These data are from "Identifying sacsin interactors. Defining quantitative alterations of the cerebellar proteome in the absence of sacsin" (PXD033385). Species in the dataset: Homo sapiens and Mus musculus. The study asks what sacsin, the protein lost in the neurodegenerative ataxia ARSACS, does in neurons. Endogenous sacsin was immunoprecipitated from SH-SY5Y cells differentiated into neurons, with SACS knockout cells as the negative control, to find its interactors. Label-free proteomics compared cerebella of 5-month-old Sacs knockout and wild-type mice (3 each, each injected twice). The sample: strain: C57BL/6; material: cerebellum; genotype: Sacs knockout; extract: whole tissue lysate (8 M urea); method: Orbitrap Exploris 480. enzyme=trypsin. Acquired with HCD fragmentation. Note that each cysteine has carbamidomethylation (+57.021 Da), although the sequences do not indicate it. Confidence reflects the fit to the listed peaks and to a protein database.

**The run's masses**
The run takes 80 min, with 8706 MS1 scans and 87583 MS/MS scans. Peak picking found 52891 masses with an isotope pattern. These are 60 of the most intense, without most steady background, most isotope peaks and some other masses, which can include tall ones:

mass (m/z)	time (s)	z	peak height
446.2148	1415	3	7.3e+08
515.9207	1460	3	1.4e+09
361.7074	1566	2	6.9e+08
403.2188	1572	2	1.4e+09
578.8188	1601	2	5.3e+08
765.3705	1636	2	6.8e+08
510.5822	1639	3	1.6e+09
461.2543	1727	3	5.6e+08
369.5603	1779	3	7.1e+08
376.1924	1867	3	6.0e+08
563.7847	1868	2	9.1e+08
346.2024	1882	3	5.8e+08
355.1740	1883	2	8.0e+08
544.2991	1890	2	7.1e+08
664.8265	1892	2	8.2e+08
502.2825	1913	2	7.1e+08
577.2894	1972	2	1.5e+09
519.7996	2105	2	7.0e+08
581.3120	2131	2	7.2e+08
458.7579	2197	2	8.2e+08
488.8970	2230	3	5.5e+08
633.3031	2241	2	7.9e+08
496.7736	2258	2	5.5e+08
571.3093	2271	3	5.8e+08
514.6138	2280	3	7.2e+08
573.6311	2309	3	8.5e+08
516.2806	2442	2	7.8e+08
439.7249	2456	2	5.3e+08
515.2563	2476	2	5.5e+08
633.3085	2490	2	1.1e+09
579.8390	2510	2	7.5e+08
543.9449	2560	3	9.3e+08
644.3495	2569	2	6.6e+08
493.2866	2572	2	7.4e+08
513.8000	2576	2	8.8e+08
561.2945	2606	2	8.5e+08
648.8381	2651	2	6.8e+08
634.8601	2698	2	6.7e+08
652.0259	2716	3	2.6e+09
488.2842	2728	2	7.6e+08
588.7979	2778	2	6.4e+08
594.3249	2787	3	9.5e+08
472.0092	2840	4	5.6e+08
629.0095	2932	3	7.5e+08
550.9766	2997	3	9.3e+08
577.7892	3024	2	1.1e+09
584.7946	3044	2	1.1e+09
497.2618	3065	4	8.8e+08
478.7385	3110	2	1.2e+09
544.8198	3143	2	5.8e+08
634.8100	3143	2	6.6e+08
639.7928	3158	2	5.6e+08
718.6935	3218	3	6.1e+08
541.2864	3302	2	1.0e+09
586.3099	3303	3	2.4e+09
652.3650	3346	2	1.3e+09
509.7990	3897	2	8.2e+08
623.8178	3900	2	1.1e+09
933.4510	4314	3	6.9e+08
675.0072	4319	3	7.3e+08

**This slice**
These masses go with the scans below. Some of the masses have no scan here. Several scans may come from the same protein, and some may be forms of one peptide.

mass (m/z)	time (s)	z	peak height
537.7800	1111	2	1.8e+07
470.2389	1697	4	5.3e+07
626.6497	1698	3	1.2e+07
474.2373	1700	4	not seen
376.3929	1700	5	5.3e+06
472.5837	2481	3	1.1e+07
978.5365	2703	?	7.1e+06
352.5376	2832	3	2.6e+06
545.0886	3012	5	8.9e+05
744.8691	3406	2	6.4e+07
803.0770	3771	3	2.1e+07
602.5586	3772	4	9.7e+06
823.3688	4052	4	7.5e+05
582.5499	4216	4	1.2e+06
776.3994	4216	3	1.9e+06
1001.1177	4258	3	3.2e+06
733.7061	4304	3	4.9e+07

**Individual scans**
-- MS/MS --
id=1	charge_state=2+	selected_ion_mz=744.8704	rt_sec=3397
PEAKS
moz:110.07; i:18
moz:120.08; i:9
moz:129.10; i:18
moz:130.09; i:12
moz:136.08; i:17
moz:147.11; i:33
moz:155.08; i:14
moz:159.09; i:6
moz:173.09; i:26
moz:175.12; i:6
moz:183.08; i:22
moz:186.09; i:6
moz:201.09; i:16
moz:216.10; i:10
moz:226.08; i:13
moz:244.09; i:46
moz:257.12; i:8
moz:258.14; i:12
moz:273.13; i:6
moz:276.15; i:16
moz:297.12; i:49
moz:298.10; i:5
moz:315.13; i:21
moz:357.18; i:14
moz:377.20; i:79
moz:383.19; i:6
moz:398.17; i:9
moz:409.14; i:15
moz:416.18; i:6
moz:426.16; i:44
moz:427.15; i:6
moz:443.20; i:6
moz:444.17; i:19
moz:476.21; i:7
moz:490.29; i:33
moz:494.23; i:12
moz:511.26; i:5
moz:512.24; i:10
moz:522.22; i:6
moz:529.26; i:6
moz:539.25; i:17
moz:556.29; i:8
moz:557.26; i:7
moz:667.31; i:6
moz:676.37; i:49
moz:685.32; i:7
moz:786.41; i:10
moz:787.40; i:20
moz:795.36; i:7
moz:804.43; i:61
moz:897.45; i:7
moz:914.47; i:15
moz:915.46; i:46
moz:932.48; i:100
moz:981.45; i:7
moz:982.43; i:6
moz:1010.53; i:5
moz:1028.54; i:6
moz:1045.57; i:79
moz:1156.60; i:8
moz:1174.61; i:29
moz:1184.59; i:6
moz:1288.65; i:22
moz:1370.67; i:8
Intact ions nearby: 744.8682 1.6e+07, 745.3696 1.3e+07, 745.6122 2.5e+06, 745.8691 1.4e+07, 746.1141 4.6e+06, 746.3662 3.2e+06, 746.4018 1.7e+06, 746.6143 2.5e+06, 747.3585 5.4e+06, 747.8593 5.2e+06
Call: EANELQQWITEK (confidence 0.99)
Peak labels: {"y1": 147.11, "y2": 276.15, "y3": 377.20, "y4": 490.29, "y5": 676.37, "y6": 804.43, "y7": 932.48, "y8": 1045.57, "y9": 1174.61, "y10": 1288.65, "b2": 201.09, "b3": 315.13, "b4": 444.17, "b5": 557.26, "b6": 685.32, "y1-H2O": 129.10, "y1-NH3": 130.09, "y2-H2O": 258.14, "y6-H2O": 786.41, "y6-NH3": 787.40, "y7-H2O": 914.47, "y7-NH3": 915.46, "y8-NH3": 1028.54, "y9-H2O": 1156.60, "b2-H2O": 183.08, "b3-H2O": 297.12, "b3-NH3": 298.10, "b4-H2O": 426.16, "b4-NH3": 427.15, "b5-H2O": 539.25, "b7-H2O": 795.36, "b8-H2O": 981.45, "b8-NH3": 982.43, "a2": 173.09, "a4": 416.18, "a5": 529.26, "int AN": 186.09, "int NE-CO": 216.10, "int NE-H2O": 226.08, "int NE": 244.09, "int QQ": 257.12, "int NEL": 357.18, "int QQW": 443.20, "int LQQW": 556.29, "immonium W": 159.09}

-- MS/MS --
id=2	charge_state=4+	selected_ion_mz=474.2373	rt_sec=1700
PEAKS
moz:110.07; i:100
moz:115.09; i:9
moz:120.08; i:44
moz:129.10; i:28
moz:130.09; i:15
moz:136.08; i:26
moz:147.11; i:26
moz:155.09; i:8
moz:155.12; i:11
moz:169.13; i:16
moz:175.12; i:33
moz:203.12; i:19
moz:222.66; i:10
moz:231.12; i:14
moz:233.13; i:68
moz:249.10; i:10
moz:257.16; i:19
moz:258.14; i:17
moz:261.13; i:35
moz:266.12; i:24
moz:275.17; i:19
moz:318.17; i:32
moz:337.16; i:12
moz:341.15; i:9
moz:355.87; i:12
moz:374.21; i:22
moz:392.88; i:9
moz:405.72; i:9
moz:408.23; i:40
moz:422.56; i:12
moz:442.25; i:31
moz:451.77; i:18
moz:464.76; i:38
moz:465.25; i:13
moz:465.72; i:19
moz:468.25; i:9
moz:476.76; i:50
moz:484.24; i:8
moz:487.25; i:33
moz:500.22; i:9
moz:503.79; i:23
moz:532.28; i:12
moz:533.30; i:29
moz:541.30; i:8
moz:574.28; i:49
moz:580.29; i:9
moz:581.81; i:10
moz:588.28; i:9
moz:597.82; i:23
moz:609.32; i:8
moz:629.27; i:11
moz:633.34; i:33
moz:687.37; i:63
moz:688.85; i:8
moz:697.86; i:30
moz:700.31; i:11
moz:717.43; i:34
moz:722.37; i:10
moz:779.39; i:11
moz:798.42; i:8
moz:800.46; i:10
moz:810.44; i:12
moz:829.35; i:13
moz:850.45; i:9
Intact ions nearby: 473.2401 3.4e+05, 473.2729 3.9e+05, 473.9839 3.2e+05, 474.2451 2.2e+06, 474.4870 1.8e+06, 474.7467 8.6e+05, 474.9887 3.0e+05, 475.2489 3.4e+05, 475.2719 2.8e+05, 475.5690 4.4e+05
Call: not identified

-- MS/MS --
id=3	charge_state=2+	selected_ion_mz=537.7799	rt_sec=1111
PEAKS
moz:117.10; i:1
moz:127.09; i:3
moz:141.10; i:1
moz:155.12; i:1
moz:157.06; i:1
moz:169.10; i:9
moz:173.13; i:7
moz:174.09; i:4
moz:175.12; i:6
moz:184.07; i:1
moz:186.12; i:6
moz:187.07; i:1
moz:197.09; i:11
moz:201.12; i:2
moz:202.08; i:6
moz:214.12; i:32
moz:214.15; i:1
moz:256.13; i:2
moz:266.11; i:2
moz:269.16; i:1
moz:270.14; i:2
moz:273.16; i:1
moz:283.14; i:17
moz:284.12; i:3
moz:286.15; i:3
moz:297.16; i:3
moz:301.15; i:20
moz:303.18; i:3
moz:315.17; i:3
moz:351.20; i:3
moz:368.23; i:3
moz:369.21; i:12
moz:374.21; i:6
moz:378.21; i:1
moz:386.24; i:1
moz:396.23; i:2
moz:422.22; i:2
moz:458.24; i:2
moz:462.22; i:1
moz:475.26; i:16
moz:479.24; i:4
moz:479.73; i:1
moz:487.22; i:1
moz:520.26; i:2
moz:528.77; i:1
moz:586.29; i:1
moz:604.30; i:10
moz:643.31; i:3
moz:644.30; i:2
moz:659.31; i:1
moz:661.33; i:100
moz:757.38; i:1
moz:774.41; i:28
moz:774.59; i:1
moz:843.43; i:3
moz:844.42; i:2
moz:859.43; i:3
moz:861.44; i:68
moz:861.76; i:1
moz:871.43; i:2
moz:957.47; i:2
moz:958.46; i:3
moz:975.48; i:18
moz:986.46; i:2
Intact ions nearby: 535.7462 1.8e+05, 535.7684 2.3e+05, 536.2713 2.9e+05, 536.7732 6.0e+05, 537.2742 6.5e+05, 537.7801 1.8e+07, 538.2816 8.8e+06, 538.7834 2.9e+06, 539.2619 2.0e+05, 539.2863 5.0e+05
Call: VNSLGETAQR (confidence 0.99)
Peak labels: {"y1": 175.12, "y2": 303.18, "y3": 374.21, "y4": 475.26, "y5": 604.30, "y6": 661.33, "y7": 774.41, "y8": 861.44, "y9": 975.48, "b2": 214.12, "b3": 301.15, "y2-NH3": 286.15, "y4-NH3": 458.24, "y5-H2O": 586.29, "y6-H2O": 643.31, "y6-NH3": 644.30, "y7-NH3": 757.38, "y8-H2O": 843.43, "y8-NH3": 844.42, "y8-H2O++": 422.22, "y9-H2O": 957.47, "y9-NH3": 958.46, "y9-H2O++": 479.24, "y9-NH3++": 479.73, "b2-NH3": 197.09, "b3-H2O": 283.14, "b3-NH3": 284.12, "b4-H2O": 396.23, "a2": 186.12, "a3": 273.16, "precursor-H2O++": 528.77, "int SL-CO": 173.13, "int NS-CO": 174.09, "int NS-H2O": 184.07, "int GE": 187.07, "int SL": 201.12, "int NS": 202.08, "int NSL-H2O": 297.16, "int NSL": 315.17}

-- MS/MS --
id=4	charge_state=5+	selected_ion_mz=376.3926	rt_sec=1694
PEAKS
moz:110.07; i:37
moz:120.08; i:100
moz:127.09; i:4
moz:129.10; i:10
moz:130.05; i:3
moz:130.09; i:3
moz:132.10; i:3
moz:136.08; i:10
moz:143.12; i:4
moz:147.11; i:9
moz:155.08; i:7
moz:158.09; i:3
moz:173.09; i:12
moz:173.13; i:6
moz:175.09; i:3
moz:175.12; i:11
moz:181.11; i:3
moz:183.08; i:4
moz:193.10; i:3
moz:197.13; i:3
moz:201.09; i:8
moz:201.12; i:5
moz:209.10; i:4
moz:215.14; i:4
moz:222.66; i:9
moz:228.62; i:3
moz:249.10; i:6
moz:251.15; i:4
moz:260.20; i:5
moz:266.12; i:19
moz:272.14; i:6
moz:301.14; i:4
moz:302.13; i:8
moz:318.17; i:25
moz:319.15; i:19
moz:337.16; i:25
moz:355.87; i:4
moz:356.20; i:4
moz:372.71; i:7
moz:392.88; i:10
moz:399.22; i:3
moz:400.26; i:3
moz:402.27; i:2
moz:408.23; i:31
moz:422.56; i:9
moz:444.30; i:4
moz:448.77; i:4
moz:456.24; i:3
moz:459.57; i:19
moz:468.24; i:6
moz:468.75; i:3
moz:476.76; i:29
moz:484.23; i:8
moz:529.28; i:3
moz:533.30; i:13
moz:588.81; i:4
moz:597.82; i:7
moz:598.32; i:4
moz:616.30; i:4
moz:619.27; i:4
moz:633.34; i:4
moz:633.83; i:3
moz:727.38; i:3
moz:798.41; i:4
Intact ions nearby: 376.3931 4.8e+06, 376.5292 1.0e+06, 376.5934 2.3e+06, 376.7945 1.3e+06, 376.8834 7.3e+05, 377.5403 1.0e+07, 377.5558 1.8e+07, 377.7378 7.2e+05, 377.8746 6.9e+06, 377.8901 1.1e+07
Call: HQAFEAELHANADRIR (confidence 0.99)
Peak labels: {"y1": 175.12, "y3": 444.30, "y3++": 222.66, "y6++": 372.71, "y7++": 408.23, "y8++": 476.76, "y8+++": 318.17, "y9++": 533.30, "y10++": 597.82, "y11++": 633.34, "y11+++": 422.56, "b2": 266.12, "b3": 337.16, "b4": 484.23, "y1-NH3": 158.09, "y6-NH3": 727.38, "y7-NH3": 798.41, "y7-H2O++": 399.22, "y8-NH3++": 468.24, "y10-H2O++": 588.81, "b2-NH3": 249.10, "b3-H2O": 319.15, "a4": 456.24, "int EA-CO": 173.09, "int HA-CO": 181.11, "int EA-H2O": 183.08, "int EA": 201.09, "int HA": 209.10, "int LH": 251.15, "immonium H": 110.07, "immonium F": 120.08}

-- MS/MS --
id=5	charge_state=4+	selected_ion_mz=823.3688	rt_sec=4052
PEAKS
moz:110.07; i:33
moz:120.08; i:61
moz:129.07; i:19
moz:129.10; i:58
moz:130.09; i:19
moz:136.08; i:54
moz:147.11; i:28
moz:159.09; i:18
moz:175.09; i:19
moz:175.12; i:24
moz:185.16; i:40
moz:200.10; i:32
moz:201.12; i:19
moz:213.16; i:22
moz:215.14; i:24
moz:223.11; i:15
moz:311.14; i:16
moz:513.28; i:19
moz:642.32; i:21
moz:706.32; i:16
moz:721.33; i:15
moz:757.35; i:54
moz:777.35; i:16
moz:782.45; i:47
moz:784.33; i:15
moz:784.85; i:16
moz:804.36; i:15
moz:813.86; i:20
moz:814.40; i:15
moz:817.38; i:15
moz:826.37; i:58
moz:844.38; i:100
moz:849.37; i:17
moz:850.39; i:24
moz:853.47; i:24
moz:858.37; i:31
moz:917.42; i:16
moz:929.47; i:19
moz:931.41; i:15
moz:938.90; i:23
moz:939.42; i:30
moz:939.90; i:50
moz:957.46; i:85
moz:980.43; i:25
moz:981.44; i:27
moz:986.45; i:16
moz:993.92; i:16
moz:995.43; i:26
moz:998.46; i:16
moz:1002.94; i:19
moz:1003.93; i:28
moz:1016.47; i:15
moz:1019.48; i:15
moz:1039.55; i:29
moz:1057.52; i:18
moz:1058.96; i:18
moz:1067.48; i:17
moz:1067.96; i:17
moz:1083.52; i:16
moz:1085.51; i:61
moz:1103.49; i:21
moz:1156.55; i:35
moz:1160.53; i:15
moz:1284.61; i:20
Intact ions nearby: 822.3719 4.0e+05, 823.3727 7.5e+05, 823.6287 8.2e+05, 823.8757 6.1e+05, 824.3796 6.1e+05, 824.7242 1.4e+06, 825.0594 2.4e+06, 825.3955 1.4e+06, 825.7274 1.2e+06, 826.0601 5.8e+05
Call: no confident match

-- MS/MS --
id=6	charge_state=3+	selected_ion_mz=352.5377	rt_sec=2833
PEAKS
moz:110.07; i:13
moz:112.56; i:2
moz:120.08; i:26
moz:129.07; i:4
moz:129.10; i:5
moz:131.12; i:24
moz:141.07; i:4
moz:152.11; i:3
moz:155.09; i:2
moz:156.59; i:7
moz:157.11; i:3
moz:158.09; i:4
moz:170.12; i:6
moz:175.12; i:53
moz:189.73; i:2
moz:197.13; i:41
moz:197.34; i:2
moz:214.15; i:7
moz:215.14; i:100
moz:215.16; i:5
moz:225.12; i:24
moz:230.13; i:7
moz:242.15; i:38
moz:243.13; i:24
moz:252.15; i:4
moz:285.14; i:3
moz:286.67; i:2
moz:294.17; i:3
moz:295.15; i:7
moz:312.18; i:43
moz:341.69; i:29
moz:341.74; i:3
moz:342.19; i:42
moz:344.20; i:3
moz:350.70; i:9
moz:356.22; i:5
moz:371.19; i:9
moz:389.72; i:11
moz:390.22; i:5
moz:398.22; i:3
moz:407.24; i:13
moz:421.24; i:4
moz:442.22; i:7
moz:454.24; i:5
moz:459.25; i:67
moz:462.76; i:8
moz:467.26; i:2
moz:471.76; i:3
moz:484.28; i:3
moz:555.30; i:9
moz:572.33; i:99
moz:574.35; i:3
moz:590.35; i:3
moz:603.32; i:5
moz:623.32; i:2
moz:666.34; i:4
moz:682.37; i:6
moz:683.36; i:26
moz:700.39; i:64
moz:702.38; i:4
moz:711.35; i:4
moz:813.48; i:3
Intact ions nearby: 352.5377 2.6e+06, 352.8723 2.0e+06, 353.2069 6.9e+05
Call: LELQLFHR (confidence 0.99)
Peak labels: {"y1": 175.12, "y2": 312.18, "y2++": 156.59, "y3": 459.25, "y3++": 230.13, "y4": 572.33, "y4++": 286.67, "y5": 700.39, "y5++": 350.70, "y6++": 407.24, "y7++": 471.76, "b2": 243.13, "b3": 356.22, "b4": 484.28, "y1-H2O": 157.11, "y1-NH3": 158.09, "y2-H2O": 294.17, "y2-NH3": 295.15, "y3-NH3": 442.22, "y4-NH3": 555.30, "y5-NH3": 683.36, "y5-NH3++": 342.19, "y7-H2O++": 462.76, "b2-H2O": 225.12, "a2": 215.14, "int LQ-CO": 214.15, "int LQ": 242.15, "int FH": 285.14, "int ELQ": 371.19, "int LFH": 398.22, "immonium H": 110.07, "immonium F": 120.08}

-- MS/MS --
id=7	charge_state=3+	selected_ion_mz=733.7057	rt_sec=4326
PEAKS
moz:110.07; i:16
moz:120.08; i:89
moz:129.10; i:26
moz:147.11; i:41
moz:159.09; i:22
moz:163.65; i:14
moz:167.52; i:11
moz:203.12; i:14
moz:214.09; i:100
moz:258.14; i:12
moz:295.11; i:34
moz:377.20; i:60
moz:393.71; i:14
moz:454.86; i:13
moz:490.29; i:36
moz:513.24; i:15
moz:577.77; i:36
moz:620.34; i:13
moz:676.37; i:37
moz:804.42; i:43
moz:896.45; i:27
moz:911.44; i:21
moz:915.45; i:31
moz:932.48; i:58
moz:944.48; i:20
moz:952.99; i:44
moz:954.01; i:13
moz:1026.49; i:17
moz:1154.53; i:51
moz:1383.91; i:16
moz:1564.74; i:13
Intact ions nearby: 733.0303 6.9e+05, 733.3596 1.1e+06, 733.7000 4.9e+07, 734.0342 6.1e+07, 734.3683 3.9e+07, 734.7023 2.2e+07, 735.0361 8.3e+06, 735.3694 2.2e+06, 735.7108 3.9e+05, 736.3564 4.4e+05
Against scan 1, the neutral mass is about 710.37 Da heavier. Shared peaks include that scan's y1, y3, y4, y5, y6 and y7. Shifted by that mass: scan 1's b2 to 911.44 (b7 here), b4 to 1154.53 (b9 here).
Call: FM(+15.99)LFREANELQQWITEK (confidence 0.90)
Peak labels: {"y1": 147.11, "y3": 377.20, "y4": 490.29, "y5": 676.37, "y6": 804.42, "y7": 932.48, "y14++": 896.45, "y15++": 952.99, "b2": 295.11, "b7": 911.44, "b8++": 513.24, "b9": 1154.53, "b9++": 577.77, "y1-H2O": 129.10, "y2-H2O": 258.14, "y6-H2O++": 393.71, "y7-NH3": 915.45, "y15-NH3++": 944.48, "immonium F": 120.08, "immonium W": 159.09}

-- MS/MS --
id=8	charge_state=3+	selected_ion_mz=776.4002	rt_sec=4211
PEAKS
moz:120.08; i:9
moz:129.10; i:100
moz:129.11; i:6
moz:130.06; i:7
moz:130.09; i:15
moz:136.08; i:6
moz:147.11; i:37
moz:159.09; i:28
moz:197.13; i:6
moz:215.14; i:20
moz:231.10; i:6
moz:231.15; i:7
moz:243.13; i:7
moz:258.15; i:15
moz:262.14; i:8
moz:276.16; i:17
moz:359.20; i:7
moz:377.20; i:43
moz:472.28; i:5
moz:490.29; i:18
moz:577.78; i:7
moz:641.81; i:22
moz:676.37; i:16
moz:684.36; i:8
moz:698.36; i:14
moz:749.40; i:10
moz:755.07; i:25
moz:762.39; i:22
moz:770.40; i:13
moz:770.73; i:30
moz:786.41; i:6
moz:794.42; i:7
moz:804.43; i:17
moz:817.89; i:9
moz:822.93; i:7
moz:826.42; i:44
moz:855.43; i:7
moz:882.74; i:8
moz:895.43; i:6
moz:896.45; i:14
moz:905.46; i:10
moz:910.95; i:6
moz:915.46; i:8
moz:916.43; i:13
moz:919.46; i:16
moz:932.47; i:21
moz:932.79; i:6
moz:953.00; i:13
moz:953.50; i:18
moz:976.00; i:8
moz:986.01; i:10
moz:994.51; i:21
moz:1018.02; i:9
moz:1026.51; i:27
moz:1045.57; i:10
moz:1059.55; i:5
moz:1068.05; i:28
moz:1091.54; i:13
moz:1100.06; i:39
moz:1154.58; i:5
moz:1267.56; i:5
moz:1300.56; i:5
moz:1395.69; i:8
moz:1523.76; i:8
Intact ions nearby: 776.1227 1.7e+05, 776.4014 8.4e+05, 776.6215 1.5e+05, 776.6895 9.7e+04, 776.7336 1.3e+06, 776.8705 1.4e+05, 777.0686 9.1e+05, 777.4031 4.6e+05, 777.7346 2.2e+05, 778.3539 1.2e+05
Relative to scan 7, the neutral mass is about 128.08 Da heavier. Shared peaks include that scan's y1, y3, y4, y5, y6, y7, y14++ and y15++. Shifted by that mass, divided by the ion's charge: scan 7's b9++ to 641.81 (b10++ here).
Call: KFM(+15.99)LFREANELQQWITEK (confidence 0.99)
Peak labels: {"y1": 147.11, "y2": 276.16, "y3": 377.20, "y4": 490.29, "y5": 676.37, "y6": 804.43, "y7": 932.47, "y8": 1045.57, "y13++": 822.93, "y14++": 896.45, "y15++": 953.00, "y17++": 1100.06, "b10++": 641.81, "b11": 1395.69, "b11++": 698.36, "b12": 1523.76, "b12++": 762.39, "b13++": 826.42, "b14++": 919.46, "b15++": 976.00, "b16++": 1026.51, "y1-H2O": 129.10, "y1-NH3": 130.09, "y2-H2O": 258.15, "y4-H2O": 472.28, "y6-H2O": 786.41, "y7-NH3": 915.46, "y17-CH4SO++": 1068.05, "y17-NH3++": 1091.54, "b13-NH3++": 817.89, "b14-NH3++": 910.95, "b16-NH3++": 1018.02, "precursor-CH4SO+++": 755.07, "precursor-H2O+++": 770.40, "precursor-NH3+++": 770.73, "int IT-H2O": 197.13, "int IT": 215.14, "int TE": 231.10, "int EL": 243.13, "immonium F": 120.08, "immonium R": 129.11, "immonium W": 159.09}

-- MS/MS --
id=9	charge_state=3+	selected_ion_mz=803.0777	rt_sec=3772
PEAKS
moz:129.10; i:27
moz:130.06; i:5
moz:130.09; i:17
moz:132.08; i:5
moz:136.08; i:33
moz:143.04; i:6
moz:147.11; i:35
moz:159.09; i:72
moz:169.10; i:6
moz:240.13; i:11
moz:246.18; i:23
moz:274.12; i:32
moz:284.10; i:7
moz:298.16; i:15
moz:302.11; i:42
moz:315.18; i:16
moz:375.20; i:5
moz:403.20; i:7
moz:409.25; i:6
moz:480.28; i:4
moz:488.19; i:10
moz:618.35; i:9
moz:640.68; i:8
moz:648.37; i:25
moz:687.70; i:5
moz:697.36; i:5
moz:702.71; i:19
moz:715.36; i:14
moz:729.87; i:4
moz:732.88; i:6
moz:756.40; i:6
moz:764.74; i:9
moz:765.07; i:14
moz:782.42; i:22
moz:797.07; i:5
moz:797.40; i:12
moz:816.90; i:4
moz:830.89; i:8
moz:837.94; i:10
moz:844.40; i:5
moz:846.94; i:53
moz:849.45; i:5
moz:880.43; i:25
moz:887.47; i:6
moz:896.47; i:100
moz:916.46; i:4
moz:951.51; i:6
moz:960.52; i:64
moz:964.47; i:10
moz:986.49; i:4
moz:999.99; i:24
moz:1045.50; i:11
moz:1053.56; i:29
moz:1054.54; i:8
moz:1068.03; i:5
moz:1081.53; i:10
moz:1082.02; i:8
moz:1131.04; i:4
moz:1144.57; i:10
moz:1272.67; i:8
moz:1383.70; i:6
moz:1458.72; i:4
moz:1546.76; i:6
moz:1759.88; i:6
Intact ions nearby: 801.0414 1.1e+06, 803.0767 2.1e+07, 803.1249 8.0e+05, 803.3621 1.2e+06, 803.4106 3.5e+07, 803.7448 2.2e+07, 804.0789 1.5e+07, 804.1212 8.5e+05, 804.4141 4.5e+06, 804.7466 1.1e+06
Call: DWWKVEVNDRQGFVPAAYVK (confidence 0.99)
Peak labels: {"y1": 147.11, "y2": 246.18, "y3": 409.25, "y4": 480.28, "y6": 648.37, "y9": 951.51, "y11++": 618.35, "y13++": 732.88, "y14++": 782.42, "y15++": 846.94, "y16++": 896.47, "y17++": 960.52, "y17+++": 640.68, "y18++": 1053.56, "y18+++": 702.71, "y19+++": 764.74, "b2": 302.11, "b3": 488.19, "b5": 715.36, "b6": 844.40, "b13++": 830.89, "b14": 1759.88, "b14++": 880.43, "b16++": 964.47, "b17++": 999.99, "b18++": 1081.53, "b19++": 1131.04, "y1-H2O": 129.10, "y1-NH3": 130.09, "y15-H2O++": 837.94, "y16-H2O++": 887.47, "b2-H2O": 284.10, "b5-H2O": 697.36, "a2": 274.12, "precursor-H2O+++": 797.07, "precursor-NH3+++": 797.40, "int PA": 169.10, "int PAA": 240.13, "int WK": 315.18, "int PAAY": 403.20, "immonium Y": 136.08, "immonium W": 159.09, "y19+++ isotope": 765.07}

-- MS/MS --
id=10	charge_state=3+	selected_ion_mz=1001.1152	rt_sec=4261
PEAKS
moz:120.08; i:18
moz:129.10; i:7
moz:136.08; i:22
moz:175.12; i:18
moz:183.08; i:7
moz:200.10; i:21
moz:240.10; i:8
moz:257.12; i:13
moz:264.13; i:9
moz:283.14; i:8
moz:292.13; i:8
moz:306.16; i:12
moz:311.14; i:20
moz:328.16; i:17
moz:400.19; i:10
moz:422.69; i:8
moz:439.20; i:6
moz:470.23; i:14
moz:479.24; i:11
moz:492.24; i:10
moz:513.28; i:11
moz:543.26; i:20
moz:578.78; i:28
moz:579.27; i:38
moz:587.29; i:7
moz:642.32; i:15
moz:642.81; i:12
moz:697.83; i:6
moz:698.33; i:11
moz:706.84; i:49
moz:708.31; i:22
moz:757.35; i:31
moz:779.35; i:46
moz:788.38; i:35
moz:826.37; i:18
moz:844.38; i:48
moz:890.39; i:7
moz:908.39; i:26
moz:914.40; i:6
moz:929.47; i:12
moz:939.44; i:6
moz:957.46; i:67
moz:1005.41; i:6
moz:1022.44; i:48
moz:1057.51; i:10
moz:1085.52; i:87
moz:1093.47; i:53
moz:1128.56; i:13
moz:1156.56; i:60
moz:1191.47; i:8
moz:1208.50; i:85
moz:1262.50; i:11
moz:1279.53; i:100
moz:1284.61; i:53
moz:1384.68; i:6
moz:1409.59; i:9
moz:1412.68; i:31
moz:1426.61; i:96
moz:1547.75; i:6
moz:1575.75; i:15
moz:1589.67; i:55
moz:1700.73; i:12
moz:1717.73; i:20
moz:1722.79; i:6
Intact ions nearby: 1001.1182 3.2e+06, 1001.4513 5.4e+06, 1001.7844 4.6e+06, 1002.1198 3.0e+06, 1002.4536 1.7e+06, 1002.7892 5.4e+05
Call: RQDLEDSLQAQQYFADANEAESWMR (confidence 0.99)
Peak labels: {"y1": 175.12, "y2": 306.16, "y3": 492.24, "y4": 579.27, "y5": 708.31, "y6": 779.35, "y7": 908.39, "y8": 1022.44, "y9": 1093.47, "y10": 1208.50, "y11": 1279.53, "y12": 1426.61, "y13": 1589.67, "y14": 1717.73, "b3": 400.19, "b4": 513.28, "b5": 642.32, "b6": 757.35, "b7": 844.38, "b7++": 422.69, "b8": 957.46, "b8++": 479.24, "b9": 1085.52, "b9++": 543.26, "b10": 1156.56, "b10++": 578.78, "b11": 1284.61, "b11++": 642.81, "b12": 1412.68, "b12++": 706.84, "b13": 1575.75, "b13++": 788.38, "b14": 1722.79, "y7-H2O": 890.39, "y8-NH3": 1005.41, "y10-NH3": 1191.47, "y11-NH3": 1262.50, "b7-H2O": 826.37, "b8-H2O++": 470.23, "b12-H2O++": 697.83, "b12-NH3++": 698.33, "a8": 929.47, "a10": 1128.56, "a12": 1384.68, "a13": 1547.75, "int QA": 200.10, "int QQ": 257.12, "int QY-CO": 264.13, "int YF-CO": 283.14, "int QY": 292.13, "int YF": 311.14, "int QAQ": 328.16, "int QYF": 439.20, "immonium F": 120.08, "immonium Y": 136.08}

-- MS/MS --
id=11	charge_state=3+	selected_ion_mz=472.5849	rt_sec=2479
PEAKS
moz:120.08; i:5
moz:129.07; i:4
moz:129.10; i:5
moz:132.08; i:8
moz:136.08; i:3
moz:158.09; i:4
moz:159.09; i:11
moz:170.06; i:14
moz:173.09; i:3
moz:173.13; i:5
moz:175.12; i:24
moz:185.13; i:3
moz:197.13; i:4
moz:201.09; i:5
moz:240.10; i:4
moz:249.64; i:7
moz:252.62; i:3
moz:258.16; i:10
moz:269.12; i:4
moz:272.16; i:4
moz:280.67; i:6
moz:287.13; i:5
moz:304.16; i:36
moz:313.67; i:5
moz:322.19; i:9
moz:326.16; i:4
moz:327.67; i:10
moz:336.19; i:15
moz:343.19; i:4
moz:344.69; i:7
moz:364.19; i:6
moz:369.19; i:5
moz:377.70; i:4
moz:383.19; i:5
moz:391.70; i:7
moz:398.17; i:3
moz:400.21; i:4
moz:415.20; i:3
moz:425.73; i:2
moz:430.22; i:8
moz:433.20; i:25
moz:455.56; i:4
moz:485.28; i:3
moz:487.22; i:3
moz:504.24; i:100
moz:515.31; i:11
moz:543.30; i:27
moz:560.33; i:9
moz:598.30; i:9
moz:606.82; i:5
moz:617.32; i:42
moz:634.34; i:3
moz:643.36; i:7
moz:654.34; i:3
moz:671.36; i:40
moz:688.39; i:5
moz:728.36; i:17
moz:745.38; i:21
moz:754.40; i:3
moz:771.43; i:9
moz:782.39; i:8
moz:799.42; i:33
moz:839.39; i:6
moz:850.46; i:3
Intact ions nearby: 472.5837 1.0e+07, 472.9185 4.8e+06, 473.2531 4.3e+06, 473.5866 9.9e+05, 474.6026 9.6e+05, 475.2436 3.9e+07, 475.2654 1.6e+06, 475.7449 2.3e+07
Call: WRSLQQLAEER (confidence 0.99)
Peak labels: {"y1": 175.12, "y2": 304.16, "y3": 433.20, "y4": 504.24, "y4++": 252.62, "y5": 617.32, "y6": 745.38, "b2": 343.19, "b3": 430.22, "b4": 543.30, "b4++": 272.16, "b5": 671.36, "b5++": 336.19, "b6": 799.42, "b6++": 400.21, "y1-NH3": 158.09, "y2-NH3": 287.13, "y3-H2O": 415.20, "y4-NH3": 487.22, "y6-NH3": 728.36, "y6-H2O++": 364.19, "y10-NH3++": 606.82, "b2-NH3": 326.16, "b5-NH3": 654.34, "b5-NH3++": 327.67, "b6-NH3": 782.39, "b6-NH3++": 391.70, "a4": 515.31, "a5": 643.36, "a6": 771.43, "int AE-CO": 173.09, "int LA": 185.13, "int AE": 201.09, "int RSLQ": 485.28, "immonium W": 159.09}

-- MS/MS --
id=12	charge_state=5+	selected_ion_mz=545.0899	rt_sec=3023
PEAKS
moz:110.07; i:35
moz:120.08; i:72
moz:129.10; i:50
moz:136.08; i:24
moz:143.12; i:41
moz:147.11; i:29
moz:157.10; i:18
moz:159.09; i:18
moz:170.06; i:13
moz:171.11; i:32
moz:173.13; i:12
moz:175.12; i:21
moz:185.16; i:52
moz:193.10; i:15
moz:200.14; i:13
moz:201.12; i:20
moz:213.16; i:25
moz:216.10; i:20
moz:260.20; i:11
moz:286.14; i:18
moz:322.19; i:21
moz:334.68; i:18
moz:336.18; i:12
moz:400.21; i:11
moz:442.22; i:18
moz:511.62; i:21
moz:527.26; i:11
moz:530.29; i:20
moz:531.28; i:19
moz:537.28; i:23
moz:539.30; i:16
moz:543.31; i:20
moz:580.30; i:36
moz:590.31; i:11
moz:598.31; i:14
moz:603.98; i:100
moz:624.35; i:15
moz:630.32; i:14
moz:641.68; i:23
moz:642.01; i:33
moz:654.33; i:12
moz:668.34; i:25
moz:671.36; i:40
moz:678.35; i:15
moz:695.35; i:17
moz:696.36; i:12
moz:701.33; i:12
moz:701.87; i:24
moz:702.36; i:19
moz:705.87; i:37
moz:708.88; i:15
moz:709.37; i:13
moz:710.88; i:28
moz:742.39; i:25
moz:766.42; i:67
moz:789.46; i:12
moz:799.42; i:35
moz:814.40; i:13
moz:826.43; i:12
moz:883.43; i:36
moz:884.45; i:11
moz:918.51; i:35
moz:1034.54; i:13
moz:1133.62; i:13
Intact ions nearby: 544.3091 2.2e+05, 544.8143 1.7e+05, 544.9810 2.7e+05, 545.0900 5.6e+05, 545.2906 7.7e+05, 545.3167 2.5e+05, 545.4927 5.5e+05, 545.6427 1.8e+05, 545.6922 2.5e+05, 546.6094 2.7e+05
Relative to scan 11, the neutral mass is about 1305.68 Da heavier. The peaks in common include that scan's b4, b5, b5++, b6, b6++ and y1.
Call: WRSLQQLAEERSQLLGSAHEVQR (confidence 0.99)
Peak labels: {"y1": 175.12, "y4": 531.28, "y5": 668.34, "y5++": 334.68, "y7": 826.43, "y8": 883.43, "y8++": 442.22, "y14+++": 537.28, "y15+++": 580.30, "y16+++": 603.98, "y17+++": 641.68, "b4": 543.31, "b5": 671.36, "b5++": 336.18, "b6": 799.42, "b6++": 400.21, "b5-NH3": 654.33, "int GSA": 216.10, "immonium H": 110.07, "immonium W": 159.09, "y17+++ isotope": 642.01}

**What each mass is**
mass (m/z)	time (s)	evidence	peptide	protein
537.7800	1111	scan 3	VNSLGETAQR	Sptan1
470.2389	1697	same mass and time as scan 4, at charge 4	HQAFEAELHANADRIR	Sptan1
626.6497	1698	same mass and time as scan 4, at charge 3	HQAFEAELHANADRIR	Sptan1
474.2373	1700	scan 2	unassigned	-
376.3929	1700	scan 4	HQAFEAELHANADRIR	Sptan1
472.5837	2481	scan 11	WRSLQQLAEER	Sptan1
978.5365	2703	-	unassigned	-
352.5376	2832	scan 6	LELQLFHR	Sptan1
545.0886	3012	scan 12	WRSLQQLAEERSQLLGSAHEVQR	Sptan1
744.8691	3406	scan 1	EANELQQWITEK	Sptan1
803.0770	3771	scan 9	DWWKVEVNDRQGFVPAAYVK	Sptan1
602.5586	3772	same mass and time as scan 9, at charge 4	DWWKVEVNDRQGFVPAAYVK	Sptan1
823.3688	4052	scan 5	unassigned	-
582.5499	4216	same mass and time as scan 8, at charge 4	KFM(+15.99)LFREANELQQWITEK	Sptan1
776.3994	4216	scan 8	KFM(+15.99)LFREANELQQWITEK	Sptan1
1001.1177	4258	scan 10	RQDLEDSLQAQQYFADANEAESWMR	Sptan1
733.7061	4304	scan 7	FM(+15.99)LFREANELQQWITEK	Sptan1

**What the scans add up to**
- Scans 1, 3, 4, 6, 7, 8, 9, 10, 11 and 12: 10 peptides of Spectrin alpha chain, non-erythrocytic 1 (Sptan1, P16546). These scans cover residues 883-907, 1003-1022, 1093-1110, 1215-1237, 1289-1298, 1445-1452 and 1592-1607 of its 2472 residues.